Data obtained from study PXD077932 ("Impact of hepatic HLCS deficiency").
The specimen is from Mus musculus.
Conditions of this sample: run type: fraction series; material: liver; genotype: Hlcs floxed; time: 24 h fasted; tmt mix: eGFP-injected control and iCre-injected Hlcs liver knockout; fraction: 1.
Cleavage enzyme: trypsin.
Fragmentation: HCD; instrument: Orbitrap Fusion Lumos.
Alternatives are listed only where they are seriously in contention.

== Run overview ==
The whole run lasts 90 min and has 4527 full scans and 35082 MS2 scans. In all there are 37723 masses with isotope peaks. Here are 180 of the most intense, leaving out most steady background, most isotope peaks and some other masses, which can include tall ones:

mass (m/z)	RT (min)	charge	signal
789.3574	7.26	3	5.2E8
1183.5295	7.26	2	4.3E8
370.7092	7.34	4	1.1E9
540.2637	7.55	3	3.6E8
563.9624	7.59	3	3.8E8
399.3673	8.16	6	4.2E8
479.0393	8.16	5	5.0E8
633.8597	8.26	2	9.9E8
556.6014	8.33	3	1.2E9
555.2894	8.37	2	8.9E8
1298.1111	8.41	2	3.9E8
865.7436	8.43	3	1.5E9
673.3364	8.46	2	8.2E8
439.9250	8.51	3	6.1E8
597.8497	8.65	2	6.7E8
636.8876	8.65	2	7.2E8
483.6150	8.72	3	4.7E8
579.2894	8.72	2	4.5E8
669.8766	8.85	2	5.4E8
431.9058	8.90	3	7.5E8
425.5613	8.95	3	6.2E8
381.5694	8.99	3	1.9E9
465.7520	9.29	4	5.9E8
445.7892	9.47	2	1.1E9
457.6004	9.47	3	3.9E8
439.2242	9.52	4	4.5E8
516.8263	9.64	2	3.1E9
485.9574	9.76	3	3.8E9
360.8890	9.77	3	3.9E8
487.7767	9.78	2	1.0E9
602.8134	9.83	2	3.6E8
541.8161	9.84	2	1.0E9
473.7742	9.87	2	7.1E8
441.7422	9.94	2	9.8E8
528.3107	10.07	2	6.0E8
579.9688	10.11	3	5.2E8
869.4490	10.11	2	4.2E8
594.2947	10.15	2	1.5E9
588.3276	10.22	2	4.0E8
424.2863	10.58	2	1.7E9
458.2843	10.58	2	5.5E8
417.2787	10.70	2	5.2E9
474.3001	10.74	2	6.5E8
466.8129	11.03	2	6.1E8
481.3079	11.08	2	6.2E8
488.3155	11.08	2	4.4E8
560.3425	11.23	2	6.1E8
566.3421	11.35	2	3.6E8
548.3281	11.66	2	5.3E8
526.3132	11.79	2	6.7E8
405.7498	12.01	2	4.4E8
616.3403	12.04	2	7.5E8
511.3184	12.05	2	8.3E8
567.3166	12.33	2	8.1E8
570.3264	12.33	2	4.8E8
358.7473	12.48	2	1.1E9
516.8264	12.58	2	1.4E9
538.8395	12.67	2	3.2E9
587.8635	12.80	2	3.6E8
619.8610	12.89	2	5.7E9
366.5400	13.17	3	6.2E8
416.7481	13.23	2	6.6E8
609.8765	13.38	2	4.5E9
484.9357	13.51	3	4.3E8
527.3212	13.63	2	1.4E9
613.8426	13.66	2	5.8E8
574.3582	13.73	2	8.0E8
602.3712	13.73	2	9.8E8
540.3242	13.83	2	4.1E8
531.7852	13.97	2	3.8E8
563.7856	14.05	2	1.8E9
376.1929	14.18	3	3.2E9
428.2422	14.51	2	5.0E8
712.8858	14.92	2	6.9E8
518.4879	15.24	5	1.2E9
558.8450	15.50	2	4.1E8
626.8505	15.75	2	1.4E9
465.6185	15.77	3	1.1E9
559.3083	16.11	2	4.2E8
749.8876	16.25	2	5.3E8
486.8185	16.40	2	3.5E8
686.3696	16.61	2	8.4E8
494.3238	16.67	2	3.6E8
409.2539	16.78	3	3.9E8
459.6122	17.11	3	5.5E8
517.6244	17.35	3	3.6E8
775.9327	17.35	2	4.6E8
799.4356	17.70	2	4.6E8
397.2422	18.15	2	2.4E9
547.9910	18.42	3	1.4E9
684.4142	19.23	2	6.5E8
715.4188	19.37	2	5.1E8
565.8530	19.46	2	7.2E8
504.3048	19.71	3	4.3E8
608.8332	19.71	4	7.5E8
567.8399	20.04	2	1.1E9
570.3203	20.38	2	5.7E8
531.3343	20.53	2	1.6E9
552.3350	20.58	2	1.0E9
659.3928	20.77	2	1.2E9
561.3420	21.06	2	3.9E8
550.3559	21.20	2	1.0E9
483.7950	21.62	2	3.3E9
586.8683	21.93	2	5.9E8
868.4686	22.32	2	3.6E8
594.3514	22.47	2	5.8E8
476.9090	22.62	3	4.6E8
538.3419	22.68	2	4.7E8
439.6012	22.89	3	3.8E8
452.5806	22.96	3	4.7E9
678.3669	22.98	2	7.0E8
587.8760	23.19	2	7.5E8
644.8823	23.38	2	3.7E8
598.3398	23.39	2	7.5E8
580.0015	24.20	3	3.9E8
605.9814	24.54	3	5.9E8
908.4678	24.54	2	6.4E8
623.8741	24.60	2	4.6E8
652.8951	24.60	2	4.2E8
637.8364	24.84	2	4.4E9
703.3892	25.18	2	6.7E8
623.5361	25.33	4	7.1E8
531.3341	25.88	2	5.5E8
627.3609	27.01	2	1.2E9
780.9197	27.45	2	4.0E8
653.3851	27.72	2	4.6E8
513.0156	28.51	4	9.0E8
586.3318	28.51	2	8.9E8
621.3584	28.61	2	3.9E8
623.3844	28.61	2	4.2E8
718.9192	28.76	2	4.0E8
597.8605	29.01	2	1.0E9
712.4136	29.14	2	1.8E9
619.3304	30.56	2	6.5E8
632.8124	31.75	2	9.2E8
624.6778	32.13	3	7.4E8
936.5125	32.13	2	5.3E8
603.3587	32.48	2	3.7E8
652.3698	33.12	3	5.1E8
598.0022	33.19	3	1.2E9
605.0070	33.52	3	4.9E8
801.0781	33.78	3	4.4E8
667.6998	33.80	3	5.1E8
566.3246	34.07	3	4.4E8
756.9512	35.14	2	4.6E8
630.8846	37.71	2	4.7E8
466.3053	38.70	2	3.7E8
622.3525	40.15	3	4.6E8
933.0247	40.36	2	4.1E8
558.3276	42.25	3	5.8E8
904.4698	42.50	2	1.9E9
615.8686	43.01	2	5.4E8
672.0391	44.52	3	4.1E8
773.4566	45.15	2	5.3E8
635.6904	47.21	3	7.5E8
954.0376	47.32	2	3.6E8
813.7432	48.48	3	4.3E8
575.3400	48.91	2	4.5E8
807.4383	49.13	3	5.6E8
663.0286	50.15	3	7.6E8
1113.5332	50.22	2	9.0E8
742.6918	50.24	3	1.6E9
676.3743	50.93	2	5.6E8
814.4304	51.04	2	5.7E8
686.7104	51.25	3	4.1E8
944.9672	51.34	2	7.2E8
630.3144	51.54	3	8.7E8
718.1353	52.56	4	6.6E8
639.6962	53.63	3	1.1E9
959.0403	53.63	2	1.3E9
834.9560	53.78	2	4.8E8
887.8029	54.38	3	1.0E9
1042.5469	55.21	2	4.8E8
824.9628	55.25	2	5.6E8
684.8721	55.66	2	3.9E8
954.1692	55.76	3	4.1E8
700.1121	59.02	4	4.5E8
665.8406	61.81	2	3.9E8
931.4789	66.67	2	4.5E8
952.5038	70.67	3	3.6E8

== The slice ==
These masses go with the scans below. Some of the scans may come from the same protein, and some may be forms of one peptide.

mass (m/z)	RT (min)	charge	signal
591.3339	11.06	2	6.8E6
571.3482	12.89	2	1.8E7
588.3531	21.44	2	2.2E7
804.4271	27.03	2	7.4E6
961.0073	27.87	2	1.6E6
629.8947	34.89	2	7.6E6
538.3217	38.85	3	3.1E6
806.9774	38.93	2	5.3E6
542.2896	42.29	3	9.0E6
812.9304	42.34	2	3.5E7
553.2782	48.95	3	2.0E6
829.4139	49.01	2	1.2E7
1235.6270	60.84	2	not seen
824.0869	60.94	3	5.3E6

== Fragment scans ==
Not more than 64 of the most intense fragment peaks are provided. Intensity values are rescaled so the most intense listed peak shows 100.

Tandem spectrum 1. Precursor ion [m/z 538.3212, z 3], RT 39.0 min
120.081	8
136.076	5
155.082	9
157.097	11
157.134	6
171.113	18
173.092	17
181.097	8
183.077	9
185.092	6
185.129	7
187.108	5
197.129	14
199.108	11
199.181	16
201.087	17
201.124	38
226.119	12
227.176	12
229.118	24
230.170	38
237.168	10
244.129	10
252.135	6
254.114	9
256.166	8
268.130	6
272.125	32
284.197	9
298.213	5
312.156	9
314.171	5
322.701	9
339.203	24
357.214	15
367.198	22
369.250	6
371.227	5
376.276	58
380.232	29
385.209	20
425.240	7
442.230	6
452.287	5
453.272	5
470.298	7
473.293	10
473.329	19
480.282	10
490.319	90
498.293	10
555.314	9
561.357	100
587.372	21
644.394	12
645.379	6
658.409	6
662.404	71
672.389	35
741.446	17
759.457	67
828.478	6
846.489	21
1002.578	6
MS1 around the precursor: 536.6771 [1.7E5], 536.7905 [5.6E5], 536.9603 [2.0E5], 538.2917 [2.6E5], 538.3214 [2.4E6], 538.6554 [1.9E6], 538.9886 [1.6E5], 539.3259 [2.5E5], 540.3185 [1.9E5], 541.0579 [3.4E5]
Explained peaks:
| m/z | ion |
|---|---|
| 561.357 | y3 |
| 490.319 | y2 |
| 662.404 | y4 |
| 759.457 | y5 |
| 376.276 | y1 |
| 230.170 | cleaved tag |
| 272.125 | b3 |
| 380.232 | y5^2+ |
| 367.198 | b4-H2O |
| 846.489 | y6 |
| 385.209 | b4 |
| 171.113 | int LG |
| 741.446 | y5-H2O |
| 201.087 | b2 |
| 173.092 | a2 |
| 199.181 | int LI-CO |
| 357.214 | a4 |
| 644.394 | y4-H2O |
| 227.176 | int LI |
| 199.108 | int PT |
| 157.097 | int GV |
| 473.293 | y2-NH3 |
| 498.293 | b5 |
| 480.282 | b5-H2O |
| 244.129 | a3 |
| 254.114 | b3-H2O |
| 284.197 | int ILG |
| 322.701 | y4-H2O^2+ |
| 183.077 | b2-H2O |
| 256.166 | int AAL |
| 181.097 | int PT-H2O |
| 185.129 | int AL |
| 470.298 | a5 |
| 828.478 | y6-H2O |
| 185.092 | int SP |
| 1002.578 | y8 |
| 157.134 | int AL-CO |
| 645.379 | y4-NH3 |
| 369.250 | int AALI |
| 187.108 | int VS |
| 371.227 | y5-H2O^2+ |
| 298.213 | int ALI |
ID: EAALILGVSPTANK(+229.16)
Probability: 99%
Protein: Mitochondrial import inner membrane translocase subunit TIM14 (Dnajc19, Q9CQV7)

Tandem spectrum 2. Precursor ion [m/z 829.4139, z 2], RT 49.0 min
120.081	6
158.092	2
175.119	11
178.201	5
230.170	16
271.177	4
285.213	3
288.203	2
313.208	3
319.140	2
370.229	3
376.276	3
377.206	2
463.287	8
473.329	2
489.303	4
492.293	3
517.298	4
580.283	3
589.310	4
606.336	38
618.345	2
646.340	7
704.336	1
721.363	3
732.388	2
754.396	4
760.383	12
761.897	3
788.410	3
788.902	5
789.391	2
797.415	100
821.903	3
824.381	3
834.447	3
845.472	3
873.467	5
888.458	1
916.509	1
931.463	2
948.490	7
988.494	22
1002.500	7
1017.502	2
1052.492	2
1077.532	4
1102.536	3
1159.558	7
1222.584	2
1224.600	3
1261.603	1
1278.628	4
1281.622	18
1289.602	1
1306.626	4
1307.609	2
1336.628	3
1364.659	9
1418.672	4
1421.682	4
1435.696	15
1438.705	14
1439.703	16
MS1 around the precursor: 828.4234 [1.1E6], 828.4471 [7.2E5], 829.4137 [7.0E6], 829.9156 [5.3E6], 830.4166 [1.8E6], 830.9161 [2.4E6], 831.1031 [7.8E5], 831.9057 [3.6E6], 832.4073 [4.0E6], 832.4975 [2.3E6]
Explained peaks:
| m/z | ion |
|---|---|
| 797.415 | precursor-CH4SO^2+ |
| 606.336 | y5 |
| 988.494 | b7-CH4SO |
| 1281.622 | y11 |
| 230.170 | cleaved tag |
| 760.383 | b5-CH4SO |
| 175.119 | y1 |
| 948.490 | y8 |
| 1159.558 | b9-CH4SO |
| 646.340 | b4-CH4SO |
| 120.081 | imm. F |
| 873.467 | b6-CH4SO |
| 1077.532 | y9 |
| 589.310 | y5-NH3 |
| 1306.626 | b10-CH4SO |
| 271.177 | y2-NH3 |
| 517.298 | b3-CH4SO |
| 1224.600 | y10 |
| 1102.536 | b8-CH4SO |
| 824.381 | b5 |
| 721.363 | y6 |
| 492.293 | y4 |
| 834.447 | y7 |
| 370.229 | b2-CH4SO |
| 319.140 | int NGF |
| 931.463 | y8-NH3 |
| 158.092 | y1-NH3 |
| 288.203 | y2 |
| 377.206 | b1 |
| 1052.492 | b7 |
| 704.336 | y6-NH3 |
ID: (+229.16)-M(+15.99)GFENIDNGFLR
Probability: 99%
Protein: Peroxisomal acyl-coenzyme A oxidase 2 (Acox2, Q9QXD1)

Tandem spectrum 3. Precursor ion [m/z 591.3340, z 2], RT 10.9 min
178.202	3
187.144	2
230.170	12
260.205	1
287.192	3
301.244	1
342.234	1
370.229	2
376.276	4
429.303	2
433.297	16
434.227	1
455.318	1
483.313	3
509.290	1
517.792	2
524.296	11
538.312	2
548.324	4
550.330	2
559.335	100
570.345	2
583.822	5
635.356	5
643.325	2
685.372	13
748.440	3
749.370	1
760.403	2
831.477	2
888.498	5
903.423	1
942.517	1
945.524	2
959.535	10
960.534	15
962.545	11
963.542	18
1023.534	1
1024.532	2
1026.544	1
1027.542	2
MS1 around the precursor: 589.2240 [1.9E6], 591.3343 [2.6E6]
Explained peaks:
| m/z | ion |
|---|---|
| 559.335 | precursor-CH4SO^2+ |
| 433.297 | y2 |
| 685.372 | b5-CH4SO |
| 230.170 | cleaved tag |
| 635.356 | y4 |
| 376.276 | y1 |
| 548.324 | y3 |
| 748.440 | y5 |
| 287.192 | b1 |
| 483.313 | b3-CH4SO |
| 831.477 | y6-CH4SO |
| 370.229 | b2-CH4SO |
| 570.345 | b4-CH4SO |
| 749.370 | b5 |
| 434.227 | b2 |
ID: (+229.16)-GM(+15.99)LSDGK(+229.16)
Probability: 90%
Protein: Peptidyl-prolyl cis-trans isomerase FKBP5 (Fkbp5, Q64378)

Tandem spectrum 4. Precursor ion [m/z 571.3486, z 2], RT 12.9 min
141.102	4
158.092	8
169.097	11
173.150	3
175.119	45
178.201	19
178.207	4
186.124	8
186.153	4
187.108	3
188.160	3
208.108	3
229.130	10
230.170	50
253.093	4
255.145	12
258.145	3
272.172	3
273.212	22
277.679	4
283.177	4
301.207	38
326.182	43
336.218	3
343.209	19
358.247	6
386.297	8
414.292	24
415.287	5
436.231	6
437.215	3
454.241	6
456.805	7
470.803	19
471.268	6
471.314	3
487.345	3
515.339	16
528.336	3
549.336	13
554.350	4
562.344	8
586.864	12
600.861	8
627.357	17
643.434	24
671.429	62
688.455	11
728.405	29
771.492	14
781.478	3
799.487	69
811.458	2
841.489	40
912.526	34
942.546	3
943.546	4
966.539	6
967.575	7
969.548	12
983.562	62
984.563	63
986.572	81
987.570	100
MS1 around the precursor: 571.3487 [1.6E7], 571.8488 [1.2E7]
Explained peaks:
| m/z | ion |
|---|---|
| 799.487 | b6 |
| 671.429 | b5 |
| 230.170 | cleaved tag |
| 175.119 | y1 |
| 326.182 | y3-NH3 |
| 841.489 | y8 |
| 301.207 | b1 |
| 728.405 | y7 |
| 643.434 | a5 |
| 414.292 | b2 |
| 273.212 | a1 |
| 343.209 | y3 |
| 627.357 | y6 |
| 515.339 | b3 |
| 771.492 | a6 |
| 169.097 | int PA |
| 229.130 | y2-NH3 |
| 562.344 | precursor-H2O^2+ |
| 158.092 | y1-NH3 |
| 386.297 | a2 |
| 967.575 | b8 |
| 471.268 | y4 |
| 454.241 | y4-NH3 |
| 141.102 | int PA-CO |
| 554.350 | b4-H2O |
| 487.345 | a3 |
| 781.478 | b6-H2O |
| 258.145 | int TGV |
ID: (+229.16)-ALTGVQPAR
Probability: 99%
Protein: Ubiquitin carboxyl-terminal hydrolase 14 (Usp14, Q9JMA1)

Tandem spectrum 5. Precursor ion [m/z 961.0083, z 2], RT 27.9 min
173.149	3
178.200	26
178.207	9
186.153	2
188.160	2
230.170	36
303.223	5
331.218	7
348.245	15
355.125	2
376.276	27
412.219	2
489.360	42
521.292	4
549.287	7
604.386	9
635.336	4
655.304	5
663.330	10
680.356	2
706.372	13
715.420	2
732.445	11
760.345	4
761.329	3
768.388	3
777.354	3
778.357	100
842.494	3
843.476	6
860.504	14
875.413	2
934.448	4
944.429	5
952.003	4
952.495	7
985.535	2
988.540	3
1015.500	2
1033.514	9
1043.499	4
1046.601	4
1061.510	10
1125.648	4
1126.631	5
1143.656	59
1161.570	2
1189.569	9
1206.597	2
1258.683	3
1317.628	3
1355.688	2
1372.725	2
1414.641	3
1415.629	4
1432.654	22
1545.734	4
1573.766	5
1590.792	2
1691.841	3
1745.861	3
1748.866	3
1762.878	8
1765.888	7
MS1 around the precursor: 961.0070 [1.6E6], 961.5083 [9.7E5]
Explained peaks:
| m/z | ion |
|---|---|
| 489.360 | y2 |
| 230.170 | cleaved tag |
| 376.276 | y1 |
| 1432.654 | b11 |
| 1061.510 | b8-H2O |
| 604.386 | y3 |
| 331.218 | b1 |
| 952.495 | precursor-NH3^2+ |
| 1573.766 | y12-NH3 |
| 303.223 | a1 |
| 952.003 | precursor-H2O^2+ |
| 1545.734 | b12 |
| 1317.628 | b10 |
| 1414.641 | b11-H2O |
| 842.494 | y5 |
| 875.413 | b6-H2O |
| 1590.792 | y12 |
ID: (+229.16)-TIC(+57.02)DSSVSTHDLK(+229.16)
Probability: 70%
Protein: Tyrosine-protein kinase (Jak1, Q3URU8), if the peptide is right

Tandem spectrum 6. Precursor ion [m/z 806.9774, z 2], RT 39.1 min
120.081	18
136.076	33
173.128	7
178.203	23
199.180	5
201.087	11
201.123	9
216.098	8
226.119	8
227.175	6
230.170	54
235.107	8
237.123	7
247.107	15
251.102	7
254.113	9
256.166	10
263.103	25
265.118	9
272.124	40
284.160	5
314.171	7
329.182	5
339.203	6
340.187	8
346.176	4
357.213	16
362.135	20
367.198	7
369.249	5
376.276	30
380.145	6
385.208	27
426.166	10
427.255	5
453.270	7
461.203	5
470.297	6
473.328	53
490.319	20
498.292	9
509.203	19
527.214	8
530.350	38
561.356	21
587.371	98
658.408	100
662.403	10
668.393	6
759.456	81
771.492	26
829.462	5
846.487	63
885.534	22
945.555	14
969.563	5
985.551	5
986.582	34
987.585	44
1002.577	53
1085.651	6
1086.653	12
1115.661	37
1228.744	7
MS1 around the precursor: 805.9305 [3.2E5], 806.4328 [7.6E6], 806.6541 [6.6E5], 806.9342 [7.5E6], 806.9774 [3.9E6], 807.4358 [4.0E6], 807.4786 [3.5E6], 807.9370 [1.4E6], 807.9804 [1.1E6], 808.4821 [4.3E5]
Same neutral mass as scan 1, in a different charge state and at about the same time. Shared peaks include scan 1's b5, y1, y2, y3, y4, y5, y6 and y8.
Explained peaks:
| m/z | ion |
|---|---|
| 759.456 | y5 |
| 846.487 | y6 |
| 230.170 | cleaved tag |
| 1002.577 | y8 |
| 272.124 | b3 |
| 1115.661 | y9 |
| 376.276 | y1 |
| 385.208 | b4 |
| 561.356 | y3 |
| 490.319 | y2 |
| 357.213 | a4 |
| 945.555 | y7 |
| 201.087 | b2 |
| 256.166 | int AAL |
| 662.403 | y4 |
| 254.113 | b3-H2O |
| 498.292 | b5 |
| 1228.744 | y10 |
| 367.198 | b4-H2O |
| 668.393 | b7 |
| 470.297 | a5 |
| 284.160 | int VSP |
| 829.462 | y6-NH3 |
| 985.551 | y8-NH3 |
| 369.249 | int AALI |
ID: EAALILGVSPTANK(+229.16)
Probability: 99%
Protein: Mitochondrial import inner membrane translocase subunit TIM14 (Dnajc19, Q9CQV7)

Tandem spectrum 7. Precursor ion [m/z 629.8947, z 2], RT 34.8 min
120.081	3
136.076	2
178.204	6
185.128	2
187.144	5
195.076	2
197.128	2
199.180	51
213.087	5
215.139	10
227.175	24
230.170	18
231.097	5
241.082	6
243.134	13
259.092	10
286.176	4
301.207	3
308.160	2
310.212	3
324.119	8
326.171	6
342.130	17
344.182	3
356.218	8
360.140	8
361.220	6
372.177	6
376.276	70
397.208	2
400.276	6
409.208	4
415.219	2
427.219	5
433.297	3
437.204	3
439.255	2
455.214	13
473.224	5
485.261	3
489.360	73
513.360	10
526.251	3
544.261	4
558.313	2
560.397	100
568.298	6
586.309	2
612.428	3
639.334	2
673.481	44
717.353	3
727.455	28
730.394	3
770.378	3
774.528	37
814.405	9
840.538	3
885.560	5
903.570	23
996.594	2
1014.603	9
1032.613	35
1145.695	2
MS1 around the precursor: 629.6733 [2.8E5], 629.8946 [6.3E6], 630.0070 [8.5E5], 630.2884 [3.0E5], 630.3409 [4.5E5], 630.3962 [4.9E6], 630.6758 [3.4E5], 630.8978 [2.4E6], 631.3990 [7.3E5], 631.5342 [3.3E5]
Explained peaks:
| m/z | ion |
|---|---|
| 560.397 | y3 |
| 489.360 | y2 |
| 376.276 | y1 |
| 199.180 | a2 |
| 673.481 | y4 |
| 774.528 | y5 |
| 1032.613 | y7 |
| 227.175 | b2 |
| 903.570 | y6 |
| 230.170 | cleaved tag |
| 342.130 | int EET-H2O |
| 243.134 | int IE |
| 259.092 | int EE |
| 215.139 | int TL |
| 1014.603 | y7-H2O |
| 356.218 | b3 |
| 360.140 | int EET |
| 326.171 | int ETL-H2O |
| 241.082 | int EE-H2O |
| 372.177 | int IEE |
| 568.298 | b5-H2O |
| 231.097 | int ET |
| 885.560 | y6-H2O |
| 473.224 | int IEET |
| 187.144 | int TL-CO |
| 213.087 | int ET-H2O |
| 286.176 | int TLA |
| 344.182 | int ETL |
| 485.261 | b4 |
| 586.309 | b5 |
| 558.313 | a5 |
| 415.219 | int ETLA |
| 197.128 | int TL-H2O |
| 1145.695 | y8 |
| 185.128 | int LA |
ID: IIEETLALK(+229.16)
Probability: 99%
Protein: Actin-related protein 2/3 complex subunit 2 (Arpc2, Q9CVB6)

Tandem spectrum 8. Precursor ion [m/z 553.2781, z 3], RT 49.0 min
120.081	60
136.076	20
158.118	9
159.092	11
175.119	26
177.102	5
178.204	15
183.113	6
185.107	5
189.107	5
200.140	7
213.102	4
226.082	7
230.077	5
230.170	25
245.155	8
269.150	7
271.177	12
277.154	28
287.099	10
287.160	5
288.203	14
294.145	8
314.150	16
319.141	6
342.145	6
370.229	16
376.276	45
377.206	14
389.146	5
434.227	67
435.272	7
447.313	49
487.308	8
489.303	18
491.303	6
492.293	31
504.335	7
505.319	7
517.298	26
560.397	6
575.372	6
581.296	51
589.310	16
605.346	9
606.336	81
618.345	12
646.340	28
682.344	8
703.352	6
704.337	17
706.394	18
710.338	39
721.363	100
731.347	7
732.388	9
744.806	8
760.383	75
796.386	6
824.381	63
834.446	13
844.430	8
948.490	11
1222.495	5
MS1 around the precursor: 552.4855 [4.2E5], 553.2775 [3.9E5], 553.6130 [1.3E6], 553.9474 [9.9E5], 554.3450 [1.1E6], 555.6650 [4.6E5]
Same neutral mass as scan 2, at another charge and at about the same time. The peaks in common include scan 2's b5, y1, y2, y4, y5, y6, y7 and y8.
Explained peaks:
| m/z | ion |
|---|---|
| 721.363 | y6 |
| 606.336 | y5 |
| 760.383 | b5-CH4SO |
| 434.227 | b2 |
| 824.381 | b5 |
| 120.081 | imm. F |
| 581.296 | b3 |
| 710.338 | b4 |
| 492.293 | y4 |
| 646.340 | b4-CH4SO |
| 175.119 | y1 |
| 517.298 | b3-CH4SO |
| 230.170 | cleaved tag |
| 704.337 | y6-NH3 |
| 370.229 | b2-CH4SO |
| 589.310 | y5-NH3 |
| 377.206 | b1 |
| 288.203 | y2 |
| 834.446 | y7 |
| 271.177 | y2-NH3 |
| 948.490 | y8 |
| 287.099 | int DNG |
| 682.344 | a4 |
| 435.272 | y3 |
| 796.386 | a5 |
| 703.352 | y6-H2O |
| 319.141 | int NGF |
| 230.077 | int DN |
ID: (+229.16)-M(+15.99)GFENIDNGFLR
Probability: 99%
Protein: Peroxisomal acyl-coenzyme A oxidase 2 (Acox2, Q9QXD1)

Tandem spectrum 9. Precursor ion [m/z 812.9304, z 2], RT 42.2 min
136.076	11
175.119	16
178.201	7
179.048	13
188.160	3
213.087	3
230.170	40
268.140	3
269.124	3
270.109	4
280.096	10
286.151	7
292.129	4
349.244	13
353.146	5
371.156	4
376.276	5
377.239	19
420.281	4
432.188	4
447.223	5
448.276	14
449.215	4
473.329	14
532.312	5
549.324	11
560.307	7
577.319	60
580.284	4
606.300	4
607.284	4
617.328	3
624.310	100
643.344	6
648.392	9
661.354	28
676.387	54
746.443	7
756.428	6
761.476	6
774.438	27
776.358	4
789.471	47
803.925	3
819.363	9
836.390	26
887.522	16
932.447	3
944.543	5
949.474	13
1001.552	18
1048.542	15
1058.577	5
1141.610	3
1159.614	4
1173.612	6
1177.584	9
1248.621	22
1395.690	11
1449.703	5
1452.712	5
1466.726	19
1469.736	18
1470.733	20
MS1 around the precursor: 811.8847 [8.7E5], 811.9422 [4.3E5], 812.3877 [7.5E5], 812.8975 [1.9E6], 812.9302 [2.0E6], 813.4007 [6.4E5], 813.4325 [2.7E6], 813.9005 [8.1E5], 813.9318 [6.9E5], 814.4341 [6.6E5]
Explained peaks:
| m/z | ion |
|---|---|
| 624.310 | y5 |
| 577.319 | b3 |
| 676.387 | b4 |
| 789.471 | b5 |
| 230.170 | cleaved tag |
| 836.390 | y7 |
| 1248.621 | y11 |
| 377.239 | b1 |
| 1001.552 | b7 |
| 175.119 | y1 |
| 1048.542 | y9 |
| 448.276 | b2 |
| 949.474 | y8 |
| 349.244 | a1 |
| 549.324 | a3 |
| 136.076 | imm. Y |
| 819.363 | y7-NH3 |
| 1177.584 | y10 |
| 648.392 | a4 |
| 286.151 | y2-NH3 |
| 761.476 | a5 |
| 1058.577 | b8 |
| 449.215 | y3-NH3 |
| 420.281 | a2 |
| 292.129 | int YQ |
| 270.109 | int PDG |
| 607.284 | y5-NH3 |
| 606.300 | y5-H2O |
| 371.156 | int PDGT |
| 1159.614 | b9 |
| 803.925 | precursor-H2O^2+ |
| 1141.610 | b9-H2O |
| 932.447 | y8-NH3 |
| 213.087 | int PD |
ID: (+229.16)-FAEVLPDGTYQR
Probability: 99%
Protein: Peroxisomal acyl-coenzyme A oxidase 2 (Acox2, Q9QXD1)

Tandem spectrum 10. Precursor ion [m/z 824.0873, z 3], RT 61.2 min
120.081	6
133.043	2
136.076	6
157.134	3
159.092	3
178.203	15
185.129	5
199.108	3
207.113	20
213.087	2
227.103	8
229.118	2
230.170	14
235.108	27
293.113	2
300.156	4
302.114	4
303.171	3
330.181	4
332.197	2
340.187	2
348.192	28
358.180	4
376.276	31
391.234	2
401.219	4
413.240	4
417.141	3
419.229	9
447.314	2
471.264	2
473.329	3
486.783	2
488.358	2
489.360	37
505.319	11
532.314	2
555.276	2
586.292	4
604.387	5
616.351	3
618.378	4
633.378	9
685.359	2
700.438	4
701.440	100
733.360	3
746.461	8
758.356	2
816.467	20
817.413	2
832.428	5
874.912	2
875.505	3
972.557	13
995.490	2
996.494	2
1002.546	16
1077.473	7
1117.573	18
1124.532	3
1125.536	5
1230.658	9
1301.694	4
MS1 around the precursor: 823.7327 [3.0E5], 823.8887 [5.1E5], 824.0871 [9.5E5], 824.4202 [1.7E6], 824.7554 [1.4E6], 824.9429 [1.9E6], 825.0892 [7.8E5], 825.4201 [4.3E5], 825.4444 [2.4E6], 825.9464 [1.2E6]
Explained peaks:
| m/z | ion |
|---|---|
| 376.276 | y1 |
| 230.170 | cleaved tag |
| 972.557 | y6 |
| 505.319 | y2 |
| 633.378 | y3 |
| 746.461 | y4 |
| 136.076 | imm. Y |
| 120.081 | imm. F |
| 832.428 | b7 |
| 875.505 | y5 |
| 733.360 | b6 |
| 616.351 | y3-NH3 |
| 1124.532 | b9 |
| 996.494 | b8 isotope |
| 995.490 | b8 |
| 133.043 | imm. C(cam) |
| 486.783 | y6^2+ |
ID: FPLM(+15.99)LDVYELC(+57.02)TPELQEK(+229.16)
Probability: 98%
Protein: Ubiquitin carboxyl-terminal hydrolase 14 (Usp14, Q9JMA1)

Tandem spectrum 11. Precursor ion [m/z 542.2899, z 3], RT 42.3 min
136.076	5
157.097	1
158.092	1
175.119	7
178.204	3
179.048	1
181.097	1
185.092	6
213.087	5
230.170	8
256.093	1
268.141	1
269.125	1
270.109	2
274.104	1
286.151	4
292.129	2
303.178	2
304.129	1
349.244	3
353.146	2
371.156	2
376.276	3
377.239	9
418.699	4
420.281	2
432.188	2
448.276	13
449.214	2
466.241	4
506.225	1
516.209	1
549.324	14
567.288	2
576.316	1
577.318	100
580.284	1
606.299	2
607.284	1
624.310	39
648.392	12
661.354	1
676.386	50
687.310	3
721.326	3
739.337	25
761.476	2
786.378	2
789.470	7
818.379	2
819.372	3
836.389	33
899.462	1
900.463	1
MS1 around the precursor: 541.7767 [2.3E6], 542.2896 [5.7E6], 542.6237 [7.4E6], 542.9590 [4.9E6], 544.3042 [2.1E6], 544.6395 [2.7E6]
Same neutral mass as scan 9, at another charge and at about the same time. Recurring here: scan 9's b1, b2, b3, b4, b5, y1, y5 and y7.
Explained peaks:
| m/z | ion |
|---|---|
| 577.318 | b3 |
| 676.386 | b4 |
| 624.310 | y5 |
| 836.389 | y7 |
| 739.337 | y6 |
| 549.324 | a3 |
| 448.276 | b2 |
| 648.392 | a4 |
| 377.239 | b1 |
| 230.170 | cleaved tag |
| 175.119 | y1 |
| 789.470 | b5 |
| 185.092 | int PD-CO |
| 213.087 | int PD |
| 136.076 | imm. Y |
| 418.699 | y7^2+ |
| 466.241 | y3 |
| 286.151 | y2-NH3 |
| 721.326 | y6-H2O |
| 349.244 | a1 |
| 449.214 | y3-NH3 |
| 270.109 | int PDG |
| 818.379 | y7-H2O |
| 303.178 | y2 |
| 420.281 | a2 |
| 292.129 | int YQ |
| 606.299 | y5-H2O |
| 567.288 | y4 |
| 371.156 | int PDGT |
| 761.476 | a5 |
| 158.092 | y1-NH3 |
| 607.284 | y5-NH3 |
| 256.093 | int DGT-H2O |
| 274.104 | int DGT |
ID: (+229.16)-FAEVLPDGTYQR
Probability: 99%
Protein: Peroxisomal acyl-coenzyme A oxidase 2 (Acox2, Q9QXD1)

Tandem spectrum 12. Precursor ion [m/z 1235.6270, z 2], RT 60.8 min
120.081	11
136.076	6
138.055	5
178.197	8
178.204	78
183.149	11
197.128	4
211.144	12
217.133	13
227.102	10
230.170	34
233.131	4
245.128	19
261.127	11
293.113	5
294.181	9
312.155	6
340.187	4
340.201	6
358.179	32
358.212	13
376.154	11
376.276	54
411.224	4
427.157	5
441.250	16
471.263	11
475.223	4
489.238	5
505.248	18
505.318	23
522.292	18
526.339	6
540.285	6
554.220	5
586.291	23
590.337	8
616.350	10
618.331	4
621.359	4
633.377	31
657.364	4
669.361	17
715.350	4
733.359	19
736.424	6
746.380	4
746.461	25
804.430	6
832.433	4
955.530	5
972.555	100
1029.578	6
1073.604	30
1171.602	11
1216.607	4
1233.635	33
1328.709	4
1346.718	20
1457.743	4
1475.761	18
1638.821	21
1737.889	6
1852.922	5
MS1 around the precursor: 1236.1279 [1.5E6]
Same neutral mass as scan 10, at another charge and at about the same time. Shared peaks include that scan's b6, b7, y1, y2, y3, y4 and y6.
Explained peaks:
| m/z | ion |
|---|---|
| 972.555 | y6 |
| 376.276 | y1 |
| 230.170 | cleaved tag |
| 1233.635 | y8 |
| 358.179 | int PLM(+15.99) |
| 633.377 | y3 |
| 1073.604 | y7 |
| 746.461 | y4 |
| 586.291 | int PLM(+15.99)LD |
| 505.318 | y2 |
| 1638.821 | y11 |
| 1346.718 | y9 |
| 245.128 | b2 |
| 733.359 | b6 |
| 1475.761 | y10 |
| 505.248 | b4 |
| 669.361 | b6-CH4SO |
| 441.250 | b4-CH4SO |
| 217.133 | a2 |
| 358.212 | b3 |
| 211.144 | int PL |
| 120.081 | imm. F |
| 376.154 | int M(+15.99)LD |
| 183.149 | int PL-CO |
| 471.263 | int PLM(+15.99)L |
| 261.127 | int LM(+15.99) |
| 616.350 | y3-NH3 |
| 227.102 | int PE |
| 590.337 | a5 |
| 1737.889 | y12 |
| 340.201 | b3-H2O |
| 136.076 | imm. Y |
| 804.430 | a7 |
| 955.530 | y6-NH3 |
| 1852.922 | y13 |
| 293.113 | int YE |
| 489.238 | int LM(+15.99)LD |
| 233.131 | int LM(+15.99)-CO |
| 1457.743 | y10-H2O |
| 618.331 | b5 |
| 475.223 | int M(+15.99)LDV |
| 1216.607 | y8-NH3 |
| 1328.709 | y9-H2O |
| 832.433 | b7 |
| 715.350 | b6-H2O |
| 340.187 | int PEL |
ID: FPLM(+15.99)LDVYELC(+57.02)TPELQEK(+229.16)
Probability: 99%
Protein: Ubiquitin carboxyl-terminal hydrolase 14 (Usp14, Q9JMA1)

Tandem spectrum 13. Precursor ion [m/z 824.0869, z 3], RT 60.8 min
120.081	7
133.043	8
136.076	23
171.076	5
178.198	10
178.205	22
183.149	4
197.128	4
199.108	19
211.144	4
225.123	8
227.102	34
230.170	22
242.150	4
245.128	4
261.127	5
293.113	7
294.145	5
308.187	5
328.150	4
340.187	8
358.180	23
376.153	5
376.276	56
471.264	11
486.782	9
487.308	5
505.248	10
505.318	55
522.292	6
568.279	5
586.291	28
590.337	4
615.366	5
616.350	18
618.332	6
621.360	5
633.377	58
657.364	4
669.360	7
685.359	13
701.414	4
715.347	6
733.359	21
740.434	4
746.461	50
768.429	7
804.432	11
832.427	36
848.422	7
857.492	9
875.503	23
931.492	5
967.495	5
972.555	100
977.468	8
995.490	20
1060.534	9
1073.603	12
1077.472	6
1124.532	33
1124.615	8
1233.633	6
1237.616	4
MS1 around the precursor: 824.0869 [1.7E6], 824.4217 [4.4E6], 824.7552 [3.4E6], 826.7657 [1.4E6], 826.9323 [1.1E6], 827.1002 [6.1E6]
The same neutral mass as scan 12, in a different charge state and at about the same time. The peaks in common include that scan's b7, y1, y2, y3, y4, y6, y7 and y8.
Explained peaks:
| m/z | ion |
|---|---|
| 972.555 | y6 |
| 633.377 | y3 |
| 376.276 | y1 |
| 505.318 | y2 |
| 746.461 | y4 |
| 832.427 | b7 |
| 227.102 | int PE |
| 1124.532 | b9 |
| 586.291 | int PLM(+15.99)LD |
| 358.180 | int PLM(+15.99) |
| 136.076 | imm. Y |
| 875.503 | y5 |
| 230.170 | cleaved tag |
| 733.359 | b6 |
| 995.490 | b8 |
| 199.108 | int TP |
| 616.350 | y3-NH3 |
| 685.359 | int PLM(+15.99)LDV |
| 1073.603 | y7 |
| 804.432 | a7 |
| 471.264 | int PLM(+15.99)L |
| 505.248 | b4 |
| 1060.534 | b9-CH4SO |
| 857.492 | y5-H2O |
| 486.782 | y6^2+ |
| 340.187 | int PEL |
| 133.043 | imm. C(cam) |
| 669.360 | b6-CH4SO |
| 768.429 | b7-CH4SO |
| 120.081 | imm. F |
| 293.113 | int YE |
| 618.332 | b5 |
| 1233.633 | y8 |
| 715.347 | b6-H2O |
| 615.366 | y3-H2O |
| 967.495 | a8 |
| 376.153 | int M(+15.99)LD |
| 261.127 | int LM(+15.99) |
| 487.308 | y2-H2O |
| 308.187 | y3-H2O^2+ |
| 931.492 | b8-CH4SO |
| 245.128 | b2 |
| 183.149 | int PL-CO |
| 590.337 | a5 |
| 211.144 | int PL |
| 1237.616 | b10 |
| 328.150 | int TPE |
| 242.150 | int LQ |
ID: FPLM(+15.99)LDVYELC(+57.02)TPELQEK(+229.16)
Probability: 98%
Protein: Ubiquitin carboxyl-terminal hydrolase 14 (Usp14, Q9JMA1)

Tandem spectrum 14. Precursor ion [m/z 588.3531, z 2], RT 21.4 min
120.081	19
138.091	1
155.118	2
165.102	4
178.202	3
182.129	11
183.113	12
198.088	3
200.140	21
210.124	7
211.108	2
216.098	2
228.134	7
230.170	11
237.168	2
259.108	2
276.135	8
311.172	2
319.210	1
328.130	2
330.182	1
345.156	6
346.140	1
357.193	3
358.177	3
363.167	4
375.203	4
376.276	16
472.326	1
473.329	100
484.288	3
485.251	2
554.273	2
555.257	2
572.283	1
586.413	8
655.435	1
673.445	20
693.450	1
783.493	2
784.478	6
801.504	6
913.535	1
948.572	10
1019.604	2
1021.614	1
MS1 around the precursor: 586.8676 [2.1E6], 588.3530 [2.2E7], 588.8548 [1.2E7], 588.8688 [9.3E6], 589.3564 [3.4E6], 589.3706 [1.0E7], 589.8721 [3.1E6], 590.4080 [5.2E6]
Explained peaks:
| m/z | ion |
|---|---|
| 473.329 | y2 |
| 200.140 | a2 |
| 673.445 | y4 |
| 120.081 | imm. F |
| 376.276 | y1 |
| 230.170 | cleaved tag |
| 948.572 | y6 |
| 586.413 | y3 |
| 276.135 | int FQ |
| 228.134 | b2 |
| 210.124 | b2-H2O |
| 345.156 | int FQS-H2O |
| 784.478 | y5-NH3 |
| 801.504 | y5 |
| 375.203 | b3 |
| 363.167 | int FQS |
| 357.193 | b3-H2O |
| 198.088 | int QS-H2O |
| 358.177 | b3-NH3 |
| 485.251 | b4-H2O |
| 783.493 | y5-H2O |
| 211.108 | b2-NH3 |
| 216.098 | int QS |
| 655.435 | y4-H2O |
| 572.283 | b5-H2O |
ID: QVFQSLPK(+229.16)
Probability: 99%
Protein: Mitochondrial import inner membrane translocase subunit TIM14 (Dnajc19, Q9CQV7)

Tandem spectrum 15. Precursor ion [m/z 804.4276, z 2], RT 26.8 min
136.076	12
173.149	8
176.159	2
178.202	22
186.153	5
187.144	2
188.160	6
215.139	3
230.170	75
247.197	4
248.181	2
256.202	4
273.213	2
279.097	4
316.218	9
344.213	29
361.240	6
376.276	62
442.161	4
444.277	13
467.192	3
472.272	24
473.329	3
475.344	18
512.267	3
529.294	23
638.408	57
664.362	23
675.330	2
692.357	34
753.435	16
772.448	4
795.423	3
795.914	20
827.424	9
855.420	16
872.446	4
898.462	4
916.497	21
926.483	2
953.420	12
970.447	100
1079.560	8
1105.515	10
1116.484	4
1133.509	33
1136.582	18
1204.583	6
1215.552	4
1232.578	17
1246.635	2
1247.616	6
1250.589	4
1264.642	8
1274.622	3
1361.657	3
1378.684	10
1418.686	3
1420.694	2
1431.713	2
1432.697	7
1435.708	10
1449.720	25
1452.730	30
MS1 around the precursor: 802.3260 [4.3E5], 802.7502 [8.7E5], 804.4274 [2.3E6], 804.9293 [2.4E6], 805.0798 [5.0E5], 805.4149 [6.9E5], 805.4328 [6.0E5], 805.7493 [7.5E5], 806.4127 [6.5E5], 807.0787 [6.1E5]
Explained peaks:
| m/z | ion |
|---|---|
| 970.447 | b6 |
| 230.170 | cleaved tag |
| 376.276 | y1 |
| 638.408 | y3 |
| 692.357 | b4 |
| 1133.509 | b7 |
| 344.213 | b1 |
| 472.272 | b2 |
| 529.294 | b3 |
| 664.362 | a4 |
| 916.497 | y5 |
| 795.914 | precursor-NH3^2+ |
| 475.344 | y2 |
| 1136.582 | y7 |
| 1232.578 | b8 |
| 753.435 | y4 |
| 855.420 | b5 |
| 444.277 | a2 |
| 136.076 | imm. Y |
| 953.420 | b6-NH3 |
| 1105.515 | a7 |
| 316.218 | a1 |
| 827.424 | a5 |
| 1264.642 | y8 |
| 1079.560 | y6 |
| 1247.616 | y8-NH3 |
| 1204.583 | a8 |
| 279.097 | int YD |
| 1215.552 | b8-NH3 |
| 442.161 | int YYD |
| 1116.484 | b7-NH3 |
| 795.423 | precursor-H2O^2+ |
| 512.267 | b3-NH3 |
| 675.330 | b4-NH3 |
| 1246.635 | y8-H2O |
ID: (+229.16)-NQGYYDYVK(+229.16)
Probability: 99%
Protein: 2-oxoglutarate dehydrogenase complex component E1 (Ogdh, Q60597)

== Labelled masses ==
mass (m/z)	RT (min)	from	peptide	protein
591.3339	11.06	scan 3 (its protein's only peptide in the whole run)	(+229.16)-GM(+15.99)LSDGK(+229.16)	Fkbp5 (rests on one peptide)
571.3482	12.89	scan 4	(+229.16)-ALTGVQPAR	Usp14
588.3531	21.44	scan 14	QVFQSLPK(+229.16)	Dnajc19
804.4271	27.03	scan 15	(+229.16)-NQGYYDYVK(+229.16)	Ogdh
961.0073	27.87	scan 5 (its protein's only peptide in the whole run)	(+229.16)-TIC(+57.02)DSSVSTHDLK(+229.16) (uncertain)	Jak1, if the peptide is right (rests on one peptide)
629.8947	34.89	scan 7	IIEETLALK(+229.16)	Arpc2
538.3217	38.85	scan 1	EAALILGVSPTANK(+229.16)	Dnajc19
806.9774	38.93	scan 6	EAALILGVSPTANK(+229.16)	Dnajc19
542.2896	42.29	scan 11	(+229.16)-FAEVLPDGTYQR	Acox2
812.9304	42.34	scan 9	(+229.16)-FAEVLPDGTYQR	Acox2
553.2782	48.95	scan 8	(+229.16)-M(+15.99)GFENIDNGFLR	Acox2
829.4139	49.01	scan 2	(+229.16)-M(+15.99)GFENIDNGFLR	Acox2
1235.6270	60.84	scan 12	FPLM(+15.99)LDVYELC(+57.02)TPELQEK(+229.16)	Usp14
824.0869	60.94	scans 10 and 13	FPLM(+15.99)LDVYELC(+57.02)TPELQEK(+229.16)	Usp14

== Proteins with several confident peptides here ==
- Scans 1, 6 and 14: 2 peptides of Mitochondrial import inner membrane translocase subunit TIM14 (Dnajc19, Q9CQV7). These scans cover residues 35-42 and 62-75 of its 116 residues.
- Scans 2, 8, 9 and 11: 2 peptides of Peroxisomal acyl-coenzyme A oxidase 2 (Acox2, Q9QXD1). These scans cover residues 245-256 and 271-282 of its 681 residues.
- Scans 4, 10, 12 and 13: 2 peptides of Ubiquitin carboxyl-terminal hydrolase 14 (Usp14, Q9JMA1). These scans cover residues 35-43 and 349-366 of its 493 residues.